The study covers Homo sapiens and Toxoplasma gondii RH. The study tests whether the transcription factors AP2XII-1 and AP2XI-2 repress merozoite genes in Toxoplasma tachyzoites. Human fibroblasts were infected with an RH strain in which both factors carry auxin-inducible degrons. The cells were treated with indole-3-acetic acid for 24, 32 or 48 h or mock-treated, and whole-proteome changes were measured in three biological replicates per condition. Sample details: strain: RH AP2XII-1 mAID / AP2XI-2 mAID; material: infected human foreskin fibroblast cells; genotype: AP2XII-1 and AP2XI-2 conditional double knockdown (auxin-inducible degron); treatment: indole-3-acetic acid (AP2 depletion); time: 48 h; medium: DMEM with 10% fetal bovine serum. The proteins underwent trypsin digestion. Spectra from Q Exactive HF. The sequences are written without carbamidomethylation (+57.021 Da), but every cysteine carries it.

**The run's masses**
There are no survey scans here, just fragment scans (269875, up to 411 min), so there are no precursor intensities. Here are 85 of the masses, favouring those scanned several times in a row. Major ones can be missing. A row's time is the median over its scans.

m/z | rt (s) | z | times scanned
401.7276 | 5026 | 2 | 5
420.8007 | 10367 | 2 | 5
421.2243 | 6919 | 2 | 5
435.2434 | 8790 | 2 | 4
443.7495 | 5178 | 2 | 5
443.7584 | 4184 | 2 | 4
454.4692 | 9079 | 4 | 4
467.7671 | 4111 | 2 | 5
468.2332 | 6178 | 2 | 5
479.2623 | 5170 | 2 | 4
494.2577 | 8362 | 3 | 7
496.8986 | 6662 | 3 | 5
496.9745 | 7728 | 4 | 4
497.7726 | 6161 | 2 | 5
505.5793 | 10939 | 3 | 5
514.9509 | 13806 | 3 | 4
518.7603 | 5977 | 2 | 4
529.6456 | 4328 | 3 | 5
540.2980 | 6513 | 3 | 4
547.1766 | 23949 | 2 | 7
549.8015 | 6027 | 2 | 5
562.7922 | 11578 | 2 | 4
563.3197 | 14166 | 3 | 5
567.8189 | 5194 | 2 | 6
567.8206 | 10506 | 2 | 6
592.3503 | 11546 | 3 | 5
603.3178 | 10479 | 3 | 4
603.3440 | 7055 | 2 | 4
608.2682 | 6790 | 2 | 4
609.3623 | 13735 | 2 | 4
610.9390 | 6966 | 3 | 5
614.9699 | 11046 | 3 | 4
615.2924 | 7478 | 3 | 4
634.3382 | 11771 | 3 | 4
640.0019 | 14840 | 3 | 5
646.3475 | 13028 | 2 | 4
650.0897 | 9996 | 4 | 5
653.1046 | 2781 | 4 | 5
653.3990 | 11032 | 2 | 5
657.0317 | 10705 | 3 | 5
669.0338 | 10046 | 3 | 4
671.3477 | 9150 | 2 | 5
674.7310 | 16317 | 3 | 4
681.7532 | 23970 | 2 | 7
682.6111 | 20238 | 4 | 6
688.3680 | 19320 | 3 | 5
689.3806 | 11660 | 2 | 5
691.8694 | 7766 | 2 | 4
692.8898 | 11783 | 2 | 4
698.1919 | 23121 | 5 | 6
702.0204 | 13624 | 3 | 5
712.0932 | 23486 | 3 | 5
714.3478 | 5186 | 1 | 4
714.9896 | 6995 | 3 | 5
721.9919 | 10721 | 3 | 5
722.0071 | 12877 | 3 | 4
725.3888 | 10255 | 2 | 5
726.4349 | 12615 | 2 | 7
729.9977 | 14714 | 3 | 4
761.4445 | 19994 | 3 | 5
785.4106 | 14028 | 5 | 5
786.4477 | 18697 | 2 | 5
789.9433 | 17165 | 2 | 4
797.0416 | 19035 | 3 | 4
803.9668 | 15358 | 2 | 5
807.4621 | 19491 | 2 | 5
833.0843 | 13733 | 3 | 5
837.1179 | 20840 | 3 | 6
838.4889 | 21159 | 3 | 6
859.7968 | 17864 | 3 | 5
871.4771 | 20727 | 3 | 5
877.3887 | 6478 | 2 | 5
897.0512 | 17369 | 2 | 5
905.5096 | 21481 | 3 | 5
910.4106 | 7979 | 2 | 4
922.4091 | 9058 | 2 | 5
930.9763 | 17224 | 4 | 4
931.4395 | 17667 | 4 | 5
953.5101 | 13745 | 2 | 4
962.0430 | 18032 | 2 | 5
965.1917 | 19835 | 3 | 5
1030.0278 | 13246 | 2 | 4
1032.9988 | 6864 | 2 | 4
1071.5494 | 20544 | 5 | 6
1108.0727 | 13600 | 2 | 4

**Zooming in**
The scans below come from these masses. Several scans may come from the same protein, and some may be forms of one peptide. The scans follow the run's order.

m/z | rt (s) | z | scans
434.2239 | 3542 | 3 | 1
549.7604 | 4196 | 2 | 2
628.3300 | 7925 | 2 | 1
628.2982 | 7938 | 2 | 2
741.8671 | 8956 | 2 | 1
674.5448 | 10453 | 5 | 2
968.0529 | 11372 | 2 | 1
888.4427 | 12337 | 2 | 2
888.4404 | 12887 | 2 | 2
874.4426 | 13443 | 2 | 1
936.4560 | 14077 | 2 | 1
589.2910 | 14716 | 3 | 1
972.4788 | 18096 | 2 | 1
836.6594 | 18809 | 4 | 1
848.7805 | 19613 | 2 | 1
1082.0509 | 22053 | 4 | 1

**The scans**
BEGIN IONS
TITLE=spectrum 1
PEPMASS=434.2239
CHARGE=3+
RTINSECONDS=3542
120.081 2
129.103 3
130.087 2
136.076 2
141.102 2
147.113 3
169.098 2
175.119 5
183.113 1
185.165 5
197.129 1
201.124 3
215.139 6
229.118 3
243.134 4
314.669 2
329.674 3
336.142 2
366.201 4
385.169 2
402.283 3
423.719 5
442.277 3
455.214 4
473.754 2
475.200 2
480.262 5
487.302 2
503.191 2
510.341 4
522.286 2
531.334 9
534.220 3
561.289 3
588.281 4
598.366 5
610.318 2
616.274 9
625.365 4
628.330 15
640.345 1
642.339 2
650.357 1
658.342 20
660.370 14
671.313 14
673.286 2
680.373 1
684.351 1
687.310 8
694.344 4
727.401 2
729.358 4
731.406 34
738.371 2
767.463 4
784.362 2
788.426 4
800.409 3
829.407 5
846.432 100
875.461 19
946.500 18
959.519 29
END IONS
Peak labels: [(147.113, "y1"), (510.341, "y4"), (625.365, "y5"), (788.426, "y6"), (875.461, "y7"), (946.500, "y8"), (473.754, "y8²⁺"), (522.286, "y9²⁺"), (129.103, "y1-H2O"), (130.087, "y1-NH3"), (136.076, "Y immonium")]
Likeliest peptide: AGEPASYDHLLK
ID confidence: fairly high, 90%
Close rivals: none in contention
Protein: Rab18/RabC-family small GTPase (BN1205_097220, B6K906, Toxoplasma gondii)

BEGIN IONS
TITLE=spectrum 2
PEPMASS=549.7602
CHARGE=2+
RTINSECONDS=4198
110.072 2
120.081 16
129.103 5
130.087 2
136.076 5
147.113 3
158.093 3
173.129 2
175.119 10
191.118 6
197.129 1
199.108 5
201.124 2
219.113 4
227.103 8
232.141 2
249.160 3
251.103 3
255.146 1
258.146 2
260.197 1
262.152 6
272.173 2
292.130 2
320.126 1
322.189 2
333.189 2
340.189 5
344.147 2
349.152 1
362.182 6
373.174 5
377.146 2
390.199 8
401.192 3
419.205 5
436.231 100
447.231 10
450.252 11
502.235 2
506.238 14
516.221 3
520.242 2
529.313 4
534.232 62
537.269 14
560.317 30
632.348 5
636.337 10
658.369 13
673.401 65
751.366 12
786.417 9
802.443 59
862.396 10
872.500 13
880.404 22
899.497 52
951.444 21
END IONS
Peak labels: [(147.113, "y1"), (390.199, "y3"), (537.269, "y4"), (636.337, "y5"), (751.366, "y6"), (880.404, "y7"), (951.444, "y8"), (219.113, "b2"), (129.103, "y1-H2O"), (130.087, "y1-NH3"), (258.146, "y2-H2O"), (373.174, "y3-NH3"), (520.242, "y4-NH3"), (862.396, "y7-H2O"), (191.118, "a2"), (344.147, "internal EDV"), (120.081, "F immonium")]
Likeliest peptide: FAEDVFNEK
ID confidence: high, 99%
Close rivals: none in contention
Protein: Rab18/RabC-family small GTPase (BN1205_097220, B6K906, Toxoplasma gondii)

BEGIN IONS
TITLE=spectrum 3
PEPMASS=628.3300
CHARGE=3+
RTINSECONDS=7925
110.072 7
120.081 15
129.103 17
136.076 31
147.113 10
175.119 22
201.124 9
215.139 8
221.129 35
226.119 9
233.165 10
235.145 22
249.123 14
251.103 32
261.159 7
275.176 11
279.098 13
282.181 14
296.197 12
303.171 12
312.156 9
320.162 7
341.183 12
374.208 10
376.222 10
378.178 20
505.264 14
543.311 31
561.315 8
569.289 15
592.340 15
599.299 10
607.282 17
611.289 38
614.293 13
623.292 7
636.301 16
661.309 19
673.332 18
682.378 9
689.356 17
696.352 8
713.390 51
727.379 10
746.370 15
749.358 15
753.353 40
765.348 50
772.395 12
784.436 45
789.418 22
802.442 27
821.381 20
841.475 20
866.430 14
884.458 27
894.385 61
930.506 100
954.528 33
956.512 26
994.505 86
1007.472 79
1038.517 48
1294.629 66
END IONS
Peak labels: [(147.113, "y1"), (376.222, "y4"), (505.264, "y5"), (636.301, "y6"), (765.348, "y7"), (894.385, "y8"), (1007.472, "y9"), (689.356, "b12²⁺"), (129.103, "y1-H2O"), (120.081, "F immonium")]
Likeliest peptide: SRAGVRTFLEEMEAASK at M+1
ID confidence: fairly high, 85%
Close rivals: none in contention
Protein: Histone arginine methyltransferase PRMT2 (TGVEG_293370, B6KQL6, Toxoplasma gondii)

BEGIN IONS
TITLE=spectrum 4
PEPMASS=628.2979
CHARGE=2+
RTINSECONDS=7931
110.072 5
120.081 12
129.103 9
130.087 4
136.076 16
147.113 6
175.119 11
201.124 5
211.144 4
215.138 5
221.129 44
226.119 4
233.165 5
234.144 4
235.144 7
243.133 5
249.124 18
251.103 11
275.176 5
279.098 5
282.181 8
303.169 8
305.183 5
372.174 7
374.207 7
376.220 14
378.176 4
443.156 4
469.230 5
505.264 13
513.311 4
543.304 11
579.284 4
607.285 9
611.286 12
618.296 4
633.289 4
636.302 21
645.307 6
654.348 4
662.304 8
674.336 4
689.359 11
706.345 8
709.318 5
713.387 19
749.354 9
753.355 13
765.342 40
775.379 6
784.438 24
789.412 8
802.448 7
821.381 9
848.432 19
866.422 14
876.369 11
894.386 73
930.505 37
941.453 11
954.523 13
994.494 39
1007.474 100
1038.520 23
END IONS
Peak labels: [(147.113, "y1"), (234.144, "y2"), (305.183, "y3"), (376.220, "y4"), (505.264, "y5"), (636.302, "y6"), (765.342, "y7"), (894.386, "y8"), (1007.474, "y9"), (249.124, "b2"), (129.103, "y1-H2O"), (130.087, "y1-NH3"), (618.296, "y6-H2O"), (876.369, "y8-H2O"), (221.129, "a2"), (215.138, "internal LE-CO"), (243.133, "internal LE"), (372.174, "internal LEE"), (120.081, "F immonium")]
Likeliest peptide: TFLEEMEAASK
ID confidence: high, 99%
Close rivals: none in contention
Protein: Histone arginine methyltransferase PRMT2 (TGVEG_293370, B6KQL6, Toxoplasma gondii)

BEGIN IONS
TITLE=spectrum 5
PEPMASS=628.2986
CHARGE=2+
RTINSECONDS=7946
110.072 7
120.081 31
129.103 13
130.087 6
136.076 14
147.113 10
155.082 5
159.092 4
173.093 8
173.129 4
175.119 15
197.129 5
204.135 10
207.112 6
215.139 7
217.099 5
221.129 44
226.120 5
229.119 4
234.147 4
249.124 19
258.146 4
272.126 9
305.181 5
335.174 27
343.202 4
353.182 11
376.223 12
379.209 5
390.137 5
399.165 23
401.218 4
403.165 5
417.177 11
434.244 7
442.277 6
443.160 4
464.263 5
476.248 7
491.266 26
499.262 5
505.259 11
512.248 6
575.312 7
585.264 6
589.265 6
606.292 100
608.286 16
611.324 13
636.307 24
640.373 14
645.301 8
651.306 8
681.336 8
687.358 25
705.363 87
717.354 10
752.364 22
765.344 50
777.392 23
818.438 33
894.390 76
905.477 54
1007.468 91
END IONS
The same precursor as scan 4 and at about the same time. The peaks in common include scan 4's y2, y3, y4, y5, y6, y7, y8 and y9.
Peak labels: [(147.113, "y1"), (234.147, "y2"), (305.181, "y3"), (376.223, "y4"), (505.259, "y5"), (636.307, "y6"), (765.344, "y7"), (894.390, "y8"), (1007.468, "y9"), (249.124, "b2"), (129.103, "y1-H2O"), (130.087, "y1-NH3"), (221.129, "a2"), (272.126, "internal EAA"), (403.165, "internal MEAA"), (120.081, "F immonium")]
Likeliest peptide: TFLEEMEAASK
ID confidence: high, 99%
Close rivals: none in contention
Protein: Histone arginine methyltransferase PRMT2 (TGVEG_293370, B6KQL6, Toxoplasma gondii)

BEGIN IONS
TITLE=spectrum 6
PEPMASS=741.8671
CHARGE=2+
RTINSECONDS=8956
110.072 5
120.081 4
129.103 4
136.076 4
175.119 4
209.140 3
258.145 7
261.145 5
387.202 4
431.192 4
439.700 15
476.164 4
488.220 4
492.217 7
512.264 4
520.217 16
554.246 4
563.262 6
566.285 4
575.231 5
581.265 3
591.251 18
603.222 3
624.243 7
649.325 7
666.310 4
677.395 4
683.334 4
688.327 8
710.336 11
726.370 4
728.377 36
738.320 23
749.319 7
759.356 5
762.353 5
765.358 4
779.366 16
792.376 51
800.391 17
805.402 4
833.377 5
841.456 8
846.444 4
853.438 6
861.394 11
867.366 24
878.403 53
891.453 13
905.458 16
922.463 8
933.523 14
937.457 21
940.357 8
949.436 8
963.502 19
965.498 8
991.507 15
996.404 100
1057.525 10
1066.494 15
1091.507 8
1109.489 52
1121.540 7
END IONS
Peak labels: [(520.217, "b5"), (591.251, "b6"), (738.320, "b7"), (867.366, "b8"), (996.404, "b9"), (1109.489, "b10"), (129.103, "y1-H2O"), (258.145, "y2-NH3"), (728.377, "y6-NH3"), (649.325, "y11-NH3²⁺"), (492.217, "a5"), (110.072, "H immonium"), (120.081, "F immonium")]
Likeliest peptide: (pyro)-QGVDHAFEELVQK
ID confidence: high, 98%
Close rivals: none in contention
Protein: Rab18/RabC-family small GTPase (BN1205_097220, B6K906, Toxoplasma gondii)

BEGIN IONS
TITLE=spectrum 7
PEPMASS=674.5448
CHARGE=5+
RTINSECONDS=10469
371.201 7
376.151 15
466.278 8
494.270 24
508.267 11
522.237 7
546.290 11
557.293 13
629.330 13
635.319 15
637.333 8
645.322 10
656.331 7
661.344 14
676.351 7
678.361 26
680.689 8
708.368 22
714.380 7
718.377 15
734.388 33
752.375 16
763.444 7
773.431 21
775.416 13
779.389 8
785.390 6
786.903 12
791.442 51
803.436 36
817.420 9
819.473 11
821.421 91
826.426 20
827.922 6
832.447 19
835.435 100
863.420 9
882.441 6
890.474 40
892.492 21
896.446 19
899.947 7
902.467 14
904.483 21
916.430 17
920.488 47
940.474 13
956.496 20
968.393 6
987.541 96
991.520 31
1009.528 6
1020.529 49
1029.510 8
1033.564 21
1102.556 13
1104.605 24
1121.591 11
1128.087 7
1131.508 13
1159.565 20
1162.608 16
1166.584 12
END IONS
Peak labels: [(371.201, "y3"), (508.267, "y4"), (896.446, "y7"), (1009.528, "y8"), (718.377, "y12²⁺"), (786.903, "y13²⁺"), (835.435, "y14²⁺"), (557.293, "y14³⁺"), (899.947, "y15²⁺"), (956.496, "y16²⁺"), (1020.529, "y18²⁺"), (680.689, "y18³⁺"), (1159.565, "y20²⁺"), (466.278, "b4"), (678.361, "b6"), (791.442, "b7"), (1166.584, "b10"), (645.322, "b17³⁺"), (832.447, "y7-CH4SO"), (991.520, "y8-H2O"), (803.436, "y14-CH4SO²⁺"), (826.426, "y14-H2O²⁺"), (773.431, "b7-H2O"), (1033.564, "b9-H2O"), (656.331, "b11-H2O²⁺"), (763.444, "a7"), (376.151, "internal PYD"), (661.344, "internal PHINAQ")]
Likeliest peptide: KHSLPDLPYDYGALEPHINAQIM(ox)QLHHSK
ID confidence: high, 99%
Close rivals: none in contention
Protein: Superoxide dismutase [Mn], mitochondrial (SOD2, P04179, Homo sapiens)

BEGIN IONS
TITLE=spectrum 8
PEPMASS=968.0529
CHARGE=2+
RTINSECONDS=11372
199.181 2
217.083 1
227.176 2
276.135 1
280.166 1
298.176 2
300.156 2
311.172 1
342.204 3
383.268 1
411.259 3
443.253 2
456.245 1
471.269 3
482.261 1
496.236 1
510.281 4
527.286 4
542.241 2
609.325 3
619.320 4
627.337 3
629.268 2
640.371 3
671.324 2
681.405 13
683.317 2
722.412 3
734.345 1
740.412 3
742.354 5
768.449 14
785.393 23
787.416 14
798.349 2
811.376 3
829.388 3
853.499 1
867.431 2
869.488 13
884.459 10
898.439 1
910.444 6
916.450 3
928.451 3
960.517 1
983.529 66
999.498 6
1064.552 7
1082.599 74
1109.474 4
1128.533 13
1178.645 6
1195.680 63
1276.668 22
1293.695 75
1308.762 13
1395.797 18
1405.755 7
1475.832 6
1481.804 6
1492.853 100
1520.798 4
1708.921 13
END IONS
Peak labels: [(471.269, "y5"), (681.405, "y7"), (869.488, "y9"), (983.529, "y10"), (1082.599, "y11"), (1195.680, "y12"), (1308.762, "y13"), (1395.797, "y14"), (1492.853, "y15"), (1708.921, "y17"), (227.176, "b2"), (342.204, "b3"), (443.253, "b4"), (627.337, "b6"), (740.412, "b7"), (853.499, "b8"), (1178.645, "y12-NH3"), (1475.832, "y15-NH3"), (609.325, "b6-H2O"), (722.412, "b7-H2O"), (199.181, "a2"), (217.083, "internal DT"), (280.166, "internal PSL-H2O"), (298.176, "internal PSL"), (411.259, "internal PSLL")]
Likeliest peptide: ILDTPSLLVNTSPIGAAPR
ID confidence: high, 99%
Close rivals: none in contention
Protein: Rab18/RabC-family small GTPase (BN1205_097220, B6K906, Toxoplasma gondii)

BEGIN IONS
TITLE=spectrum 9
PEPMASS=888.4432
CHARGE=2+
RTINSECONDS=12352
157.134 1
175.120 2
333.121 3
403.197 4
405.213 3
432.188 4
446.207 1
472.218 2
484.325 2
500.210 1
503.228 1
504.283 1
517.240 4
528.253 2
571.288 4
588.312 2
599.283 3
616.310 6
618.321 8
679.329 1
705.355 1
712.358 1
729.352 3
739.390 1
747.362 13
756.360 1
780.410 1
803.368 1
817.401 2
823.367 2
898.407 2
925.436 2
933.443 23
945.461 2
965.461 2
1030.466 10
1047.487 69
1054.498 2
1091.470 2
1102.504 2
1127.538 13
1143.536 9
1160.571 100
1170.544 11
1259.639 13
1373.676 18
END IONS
Peak labels: [(175.120, "y1"), (405.213, "y3"), (504.283, "y4"), (618.321, "y5"), (747.362, "y6"), (933.443, "y7"), (1047.487, "y8"), (1160.571, "y9"), (1259.639, "y10"), (1373.676, "y11"), (403.197, "b3"), (517.240, "b4"), (616.310, "b5"), (729.352, "y6-H2O"), (1030.466, "y8-NH3"), (1143.536, "y9-NH3"), (500.210, "b4-NH3"), (599.283, "b5-NH3"), (157.134, "a2"), (588.312, "a5"), (333.121, "internal W(diox)N"), (432.188, "internal W(diox)NV"), (446.207, "internal IW(diox)N")]
Likeliest peptide: AIW(diox)NVINWENVTER
ID confidence: fairly high, 85%
Close rivals: none in contention
Protein: Superoxide dismutase [Mn], mitochondrial (SOD2, P04179, Homo sapiens)

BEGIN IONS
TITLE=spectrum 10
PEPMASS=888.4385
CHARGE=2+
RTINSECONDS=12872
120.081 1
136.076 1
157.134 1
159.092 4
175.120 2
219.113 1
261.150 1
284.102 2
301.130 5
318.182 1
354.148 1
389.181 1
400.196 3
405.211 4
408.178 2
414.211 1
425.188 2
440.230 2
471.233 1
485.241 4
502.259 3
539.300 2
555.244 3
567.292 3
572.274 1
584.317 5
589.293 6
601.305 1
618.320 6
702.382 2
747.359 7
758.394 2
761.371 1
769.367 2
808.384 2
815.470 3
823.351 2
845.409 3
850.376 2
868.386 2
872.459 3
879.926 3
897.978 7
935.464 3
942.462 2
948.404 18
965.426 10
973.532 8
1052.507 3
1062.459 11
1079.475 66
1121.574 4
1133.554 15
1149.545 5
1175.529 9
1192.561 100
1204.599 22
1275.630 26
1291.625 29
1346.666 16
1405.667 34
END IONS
Same precursor as scan 9, but 9 min later. A modification may sit on another residue here, which would move the fragments between the two sites. The peaks in common include scan 9's y1, y3, y5 and y6.
Peak labels: [(175.120, "y1"), (405.211, "y3"), (618.320, "y5"), (747.359, "y6"), (965.426, "y7"), (1079.475, "y8"), (1192.561, "y9"), (1291.625, "y10"), (1405.667, "y11"), (485.241, "b4"), (584.317, "b5"), (601.305, "y5-NH3"), (948.404, "y7-NH3"), (1062.459, "y8-NH3"), (1175.529, "y9-NH3"), (567.292, "b5-NH3"), (157.134, "a2"), (879.926, "prec-NH3²⁺"), (301.130, "internal WN"), (400.196, "internal WNV"), (414.211, "internal IWN"), (159.092, "W immonium")]
Likeliest peptide: AIWNVINW(diox)ENVTER
ID confidence: fairly high, 90%
Close rivals: none in contention
Protein: Superoxide dismutase [Mn], mitochondrial (SOD2, P04179, Homo sapiens)

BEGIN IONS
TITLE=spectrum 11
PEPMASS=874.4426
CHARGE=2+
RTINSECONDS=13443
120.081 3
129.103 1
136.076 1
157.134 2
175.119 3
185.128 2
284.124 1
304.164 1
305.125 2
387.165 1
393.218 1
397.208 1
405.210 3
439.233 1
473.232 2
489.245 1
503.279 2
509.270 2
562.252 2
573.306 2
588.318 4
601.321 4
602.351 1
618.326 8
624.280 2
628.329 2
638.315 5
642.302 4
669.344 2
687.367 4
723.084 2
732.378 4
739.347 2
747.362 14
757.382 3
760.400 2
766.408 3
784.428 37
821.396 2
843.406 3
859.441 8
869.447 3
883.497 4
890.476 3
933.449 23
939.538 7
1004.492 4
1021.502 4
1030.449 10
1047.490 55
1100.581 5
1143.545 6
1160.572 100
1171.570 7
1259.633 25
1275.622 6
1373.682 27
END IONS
Against scan 10, this peptide measures about 27.99 Da lighter. Recurring here: that scan's y1, y3, y5 and y6.
Peak labels: [(175.119, "y1"), (304.164, "y2"), (405.210, "y3"), (618.326, "y5"), (747.362, "y6"), (933.449, "y7"), (1047.490, "y8"), (1160.572, "y9"), (1259.633, "y10"), (1373.682, "y11"), (185.128, "b2"), (489.245, "b4"), (588.318, "b5"), (1030.449, "y8-NH3"), (1143.545, "y9-NH3"), (157.134, "a2"), (305.125, "internal W(kyn)N")]
Likeliest peptide: AIW(kyn)NVINWENVTER
ID confidence: fairly high, 90%
Close rivals: none in contention
Protein: Superoxide dismutase [Mn], mitochondrial (SOD2, P04179, Homo sapiens)

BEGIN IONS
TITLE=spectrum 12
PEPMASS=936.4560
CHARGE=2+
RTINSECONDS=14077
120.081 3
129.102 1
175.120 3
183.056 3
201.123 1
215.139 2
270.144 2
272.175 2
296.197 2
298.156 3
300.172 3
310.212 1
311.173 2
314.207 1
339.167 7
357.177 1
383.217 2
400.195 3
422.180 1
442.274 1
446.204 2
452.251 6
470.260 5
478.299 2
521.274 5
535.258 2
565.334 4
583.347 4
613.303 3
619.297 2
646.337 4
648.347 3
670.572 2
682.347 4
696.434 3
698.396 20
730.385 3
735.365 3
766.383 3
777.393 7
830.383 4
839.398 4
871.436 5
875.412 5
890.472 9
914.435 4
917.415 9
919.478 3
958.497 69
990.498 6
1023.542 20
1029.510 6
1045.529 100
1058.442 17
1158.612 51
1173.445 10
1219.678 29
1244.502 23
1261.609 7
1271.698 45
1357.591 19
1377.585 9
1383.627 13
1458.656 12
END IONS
Peak labels: [(175.120, "y1"), (1058.442, "y8"), (1244.502, "y10"), (1357.591, "y11"), (300.172, "b2"), (272.175, "a2")]
Likeliest peptide: LWLTLADCSEYWASR at M+1
ID confidence: medium, 65%
Close rivals: none in contention
Protein: Histone arginine methyltransferase PRMT2 (TGVEG_293370, B6KQL6, Toxoplasma gondii), if the peptide is right

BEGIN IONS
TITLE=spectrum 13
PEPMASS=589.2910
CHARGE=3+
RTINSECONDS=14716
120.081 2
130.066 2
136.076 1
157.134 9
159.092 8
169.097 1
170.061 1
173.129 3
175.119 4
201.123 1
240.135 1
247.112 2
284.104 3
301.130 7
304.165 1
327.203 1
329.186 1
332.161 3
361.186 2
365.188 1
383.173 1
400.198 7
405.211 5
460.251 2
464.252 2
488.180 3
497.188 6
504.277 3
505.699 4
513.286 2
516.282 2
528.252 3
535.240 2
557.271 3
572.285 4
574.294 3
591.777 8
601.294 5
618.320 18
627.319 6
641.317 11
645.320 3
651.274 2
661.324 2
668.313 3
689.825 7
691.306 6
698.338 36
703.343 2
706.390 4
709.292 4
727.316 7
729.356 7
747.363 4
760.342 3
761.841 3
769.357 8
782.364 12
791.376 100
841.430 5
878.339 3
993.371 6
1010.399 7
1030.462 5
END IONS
Compared with scan 10, this peptide measures about 10.01 Da lighter. Shared peaks include that scan's y1, y3 and y5.
Peak labels: [(175.119, "y1"), (304.165, "y2"), (405.211, "y3"), (504.277, "y4"), (618.320, "y5"), (769.357, "y6"), (535.240, "y8²⁺"), (591.777, "y9²⁺"), (641.317, "y10²⁺"), (698.338, "y11²⁺"), (791.376, "y12²⁺"), (601.294, "y5-NH3"), (689.825, "y11-NH3²⁺"), (782.364, "y12-H2O²⁺"), (157.134, "a2"), (173.129, "internal VT-CO"), (201.123, "internal VT"), (301.130, "internal WN"), (327.203, "internal NVI"), (400.198, "internal WNV"), (513.286, "internal IWNV"), (159.092, "W immonium")]
Likeliest peptide: AIWNVINWENVTER, carrying a sodium ion in place of a proton (+21.982 Da) at an undetermined site
ID confidence: fairly high, 90%
Close rivals: none in contention
Protein: Superoxide dismutase [Mn], mitochondrial (SOD2, P04179, Homo sapiens)

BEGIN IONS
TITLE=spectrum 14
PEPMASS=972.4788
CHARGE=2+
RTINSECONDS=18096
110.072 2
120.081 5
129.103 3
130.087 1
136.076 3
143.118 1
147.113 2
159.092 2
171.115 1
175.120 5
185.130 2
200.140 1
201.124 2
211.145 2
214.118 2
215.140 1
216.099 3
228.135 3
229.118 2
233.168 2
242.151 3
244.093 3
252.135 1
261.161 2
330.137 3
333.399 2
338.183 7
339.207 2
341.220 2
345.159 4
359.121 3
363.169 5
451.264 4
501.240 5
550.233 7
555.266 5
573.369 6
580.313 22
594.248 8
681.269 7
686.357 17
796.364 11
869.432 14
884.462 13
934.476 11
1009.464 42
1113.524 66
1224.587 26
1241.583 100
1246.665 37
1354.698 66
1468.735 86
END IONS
Peak labels: [(175.120, "y1"), (338.183, "y2"), (451.264, "y3"), (580.313, "y4"), (1113.524, "y8"), (1241.583, "y9"), (1468.735, "y11"), (216.099, "b2"), (363.169, "b3"), (1009.464, "y7-NH3"), (345.159, "b3-H2O"), (686.357, "b6-NH3"), (200.140, "internal LN-CO"), (201.124, "internal LD-CO"), (228.135, "internal LN"), (229.118, "internal LD"), (242.151, "internal LQ"), (261.161, "internal FL"), (341.220, "internal LNL"), (120.081, "F immonium"), (136.076, "Y immonium"), (159.092, "W immonium")]
Likeliest peptide: QSFLNLQSW(diox)LDEIYR
ID confidence: fairly high, 85%
Close rivals: none in contention
Protein: Rab18/RabC-family small GTPase (BN1205_097220, B6K906, Toxoplasma gondii)

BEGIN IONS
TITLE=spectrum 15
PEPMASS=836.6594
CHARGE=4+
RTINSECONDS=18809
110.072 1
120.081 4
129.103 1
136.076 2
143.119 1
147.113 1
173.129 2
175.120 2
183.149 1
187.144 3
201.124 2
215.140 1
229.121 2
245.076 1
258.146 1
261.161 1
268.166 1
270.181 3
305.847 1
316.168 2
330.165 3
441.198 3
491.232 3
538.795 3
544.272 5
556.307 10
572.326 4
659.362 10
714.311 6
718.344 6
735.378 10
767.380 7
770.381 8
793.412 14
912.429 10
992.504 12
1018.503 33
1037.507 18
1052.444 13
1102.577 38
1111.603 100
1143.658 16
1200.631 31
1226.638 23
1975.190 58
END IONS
Peak labels: [(175.120, "y1"), (572.326, "y4"), (659.362, "y5"), (1111.603, "y9"), (556.307, "y9²⁺"), (1226.638, "y10"), (992.504, "y17²⁺"), (770.381, "y26⁴⁺"), (793.412, "b7"), (1037.507, "b9"), (173.129, "internal LS-CO"), (187.144, "internal TI-CO"), (201.124, "internal LS"), (215.140, "internal TI"), (229.121, "internal DL"), (245.076, "internal ED"), (261.161, "internal FL"), (316.168, "internal PAF"), (330.165, "internal LDT"), (110.072, "H immonium"), (120.081, "F immonium"), (136.076, "Y immonium")]
Likeliest peptide: QHLSDLVEDYCPAFLDTIDPQNLSLFHR
ID confidence: fairly high, 90%
Close rivals: none in contention
Protein: CCZ1/INTU/HSP4 first Longin domain-containing protein (TGVEG_207960, A0A125YTE1, Toxoplasma gondii)

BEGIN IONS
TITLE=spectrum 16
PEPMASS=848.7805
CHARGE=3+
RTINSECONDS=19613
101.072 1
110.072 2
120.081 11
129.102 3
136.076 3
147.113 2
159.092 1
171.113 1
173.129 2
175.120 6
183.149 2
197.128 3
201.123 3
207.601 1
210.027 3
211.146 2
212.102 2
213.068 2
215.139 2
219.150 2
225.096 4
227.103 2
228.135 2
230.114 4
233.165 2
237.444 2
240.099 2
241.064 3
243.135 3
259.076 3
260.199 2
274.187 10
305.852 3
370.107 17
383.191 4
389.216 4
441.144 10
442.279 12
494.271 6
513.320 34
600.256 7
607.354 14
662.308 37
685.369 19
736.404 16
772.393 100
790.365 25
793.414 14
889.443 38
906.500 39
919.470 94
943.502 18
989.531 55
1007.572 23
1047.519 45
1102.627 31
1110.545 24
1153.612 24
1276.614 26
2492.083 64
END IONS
Peak labels: [(175.120, "y1"), (442.279, "y4"), (513.320, "y5"), (685.369, "y7"), (772.393, "y8"), (919.470, "y9"), (1047.519, "y10"), (1276.614, "y12"), (225.096, "b2"), (494.271, "b5"), (607.354, "b6"), (736.404, "b7"), (793.414, "b8"), (906.500, "b9"), (1007.572, "b10"), (989.531, "b10-H2O"), (1102.627, "b11-H2O"), (171.113, "internal GL"), (183.149, "internal PL-CO"), (197.128, "internal LT-H2O"), (211.146, "internal PL"), (212.102, "internal TQ-H2O"), (215.139, "internal LT"), (230.114, "internal TQ"), (243.135, "internal IE"), (101.072, "Q immonium"), (110.072, "H immonium"), (120.081, "F immonium")]
Likeliest peptide: SHVGLIEGLTIFTQQFSGDAGPLR at M+1
ID confidence: high, 99%
Close rivals: none in contention
Protein: CCZ1/INTU/HSP4 first Longin domain-containing protein (TGVEG_207960, A0A125YTE1, Toxoplasma gondii)

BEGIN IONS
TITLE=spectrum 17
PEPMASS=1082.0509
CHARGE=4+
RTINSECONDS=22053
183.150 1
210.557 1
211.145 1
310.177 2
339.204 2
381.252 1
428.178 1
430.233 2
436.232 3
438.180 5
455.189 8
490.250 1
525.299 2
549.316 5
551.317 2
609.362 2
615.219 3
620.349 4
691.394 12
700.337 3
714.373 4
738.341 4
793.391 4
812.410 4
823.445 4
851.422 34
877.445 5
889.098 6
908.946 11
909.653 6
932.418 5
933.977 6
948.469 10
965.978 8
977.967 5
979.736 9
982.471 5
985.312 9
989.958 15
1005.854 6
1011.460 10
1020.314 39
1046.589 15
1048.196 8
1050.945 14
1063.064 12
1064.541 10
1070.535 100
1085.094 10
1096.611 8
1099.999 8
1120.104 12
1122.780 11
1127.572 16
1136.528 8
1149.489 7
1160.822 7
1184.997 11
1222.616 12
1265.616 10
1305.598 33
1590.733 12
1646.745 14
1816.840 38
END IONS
Peak labels: [(310.177, "y2"), (551.317, "y4"), (714.373, "y5"), (877.445, "y6"), (1646.745, "y12"), (1816.840, "y14"), (908.946, "y14²⁺"), (1070.535, "y17²⁺"), (436.232, "b4"), (549.316, "b5"), (620.349, "b6"), (691.394, "b7"), (851.422, "b8"), (948.469, "b9"), (1305.598, "b12"), (183.150, "internal PL-CO"), (211.145, "internal PL"), (339.204, "internal PLQ"), (381.252, "internal GLIP"), (455.189, "internal PNQD"), (609.362, "internal PLLGID")]
Likeliest peptide: GHLQIAACPNQDPLQGTTGLIPLLGIDVW(diox)EHAYYLQYK
ID confidence: very low, 35%
Close rivals: none in contention
Protein: Superoxide dismutase [Mn], mitochondrial (SOD2, P04179, Homo sapiens), if the peptide is right

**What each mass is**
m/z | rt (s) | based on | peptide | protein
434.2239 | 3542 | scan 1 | AGEPASYDHLLK | Rab18/RabC-family small GTPase (B6K906)
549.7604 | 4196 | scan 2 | FAEDVFNEK | Rab18/RabC-family small GTPase (B6K906)
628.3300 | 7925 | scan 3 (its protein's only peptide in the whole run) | SRAGVRTFLEEMEAASK at M+1 | Histone arginine methyltransferase PRMT2 (B6KQL6) (rests on one peptide)
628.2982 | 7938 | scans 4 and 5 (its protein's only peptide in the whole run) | TFLEEMEAASK | Histone arginine methyltransferase PRMT2 (B6KQL6) (rests on one peptide)
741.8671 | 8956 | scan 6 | (pyro)-QGVDHAFEELVQK | Rab18/RabC-family small GTPase (B6K906)
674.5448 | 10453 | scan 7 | KHSLPDLPYDYGALEPHINAQIM(ox)QLHHSK | SOD2
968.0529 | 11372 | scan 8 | ILDTPSLLVNTSPIGAAPR | Rab18/RabC-family small GTPase (B6K906)
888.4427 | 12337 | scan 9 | AIW(diox)NVINWENVTER | SOD2
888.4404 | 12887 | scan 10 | AIWNVINW(diox)ENVTER | SOD2
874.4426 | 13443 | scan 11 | AIW(kyn)NVINWENVTER | SOD2
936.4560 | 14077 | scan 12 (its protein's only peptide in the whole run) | LWLTLADCSEYWASR at M+1 (uncertain) | Histone arginine methyltransferase PRMT2 (B6KQL6), if the peptide is right (rests on one peptide)
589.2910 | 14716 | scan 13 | AIWNVINWENVTER and a sodium ion in place of a proton (+21.982 Da), position not fixed by the fragments | SOD2
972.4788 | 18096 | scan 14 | QSFLNLQSW(diox)LDEIYR | Rab18/RabC-family small GTPase (B6K906)
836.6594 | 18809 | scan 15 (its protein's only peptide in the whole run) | QHLSDLVEDYCPAFLDTIDPQNLSLFHR | CCZ1/INTU/HSP4 first Longin domain-containing protein (A0A125YTE1) (rests on one peptide)
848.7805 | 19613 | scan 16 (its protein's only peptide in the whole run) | SHVGLIEGLTIFTQQFSGDAGPLR at M+1 | CCZ1/INTU/HSP4 first Longin domain-containing protein (A0A125YTE1) (rests on one peptide)
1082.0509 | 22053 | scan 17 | GHLQIAACPNQDPLQGTTGLIPLLGIDVW(diox)EHAYYLQYK (only a guess) | SOD2, if the peptide is right

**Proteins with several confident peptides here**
- Scans 1, 2, 6, 8 and 14: 5 peptides of Rab18/RabC-family small GTPase (BN1205_097220, B6K906, Toxoplasma gondii). These scans cover residues 5-16, 34-42, 100-114 and 162-193 of its 212 residues.
- Scans 3, 4 and 5: 2 peptides of Histone arginine methyltransferase PRMT2 (TGVEG_293370, B6KQL6, Toxoplasma gondii). These scans cover residues 936-952 of its 1302 residues. Scan 12 may belong here too.
- Scans 7, 9, 10, 11 and 13: 2 peptides of Superoxide dismutase [Mn], mitochondrial (SOD2, P04179, Homo sapiens). These scans cover residues 25-53 and 203-216 of its 222 residues. Scan 17 may belong here too.
- Scans 15 and 16: 2 peptides of CCZ1/INTU/HSP4 first Longin domain-containing protein (TGVEG_207960, A0A125YTE1, Toxoplasma gondii). These scans cover residues 163-186 and 279-306 of its 839 residues.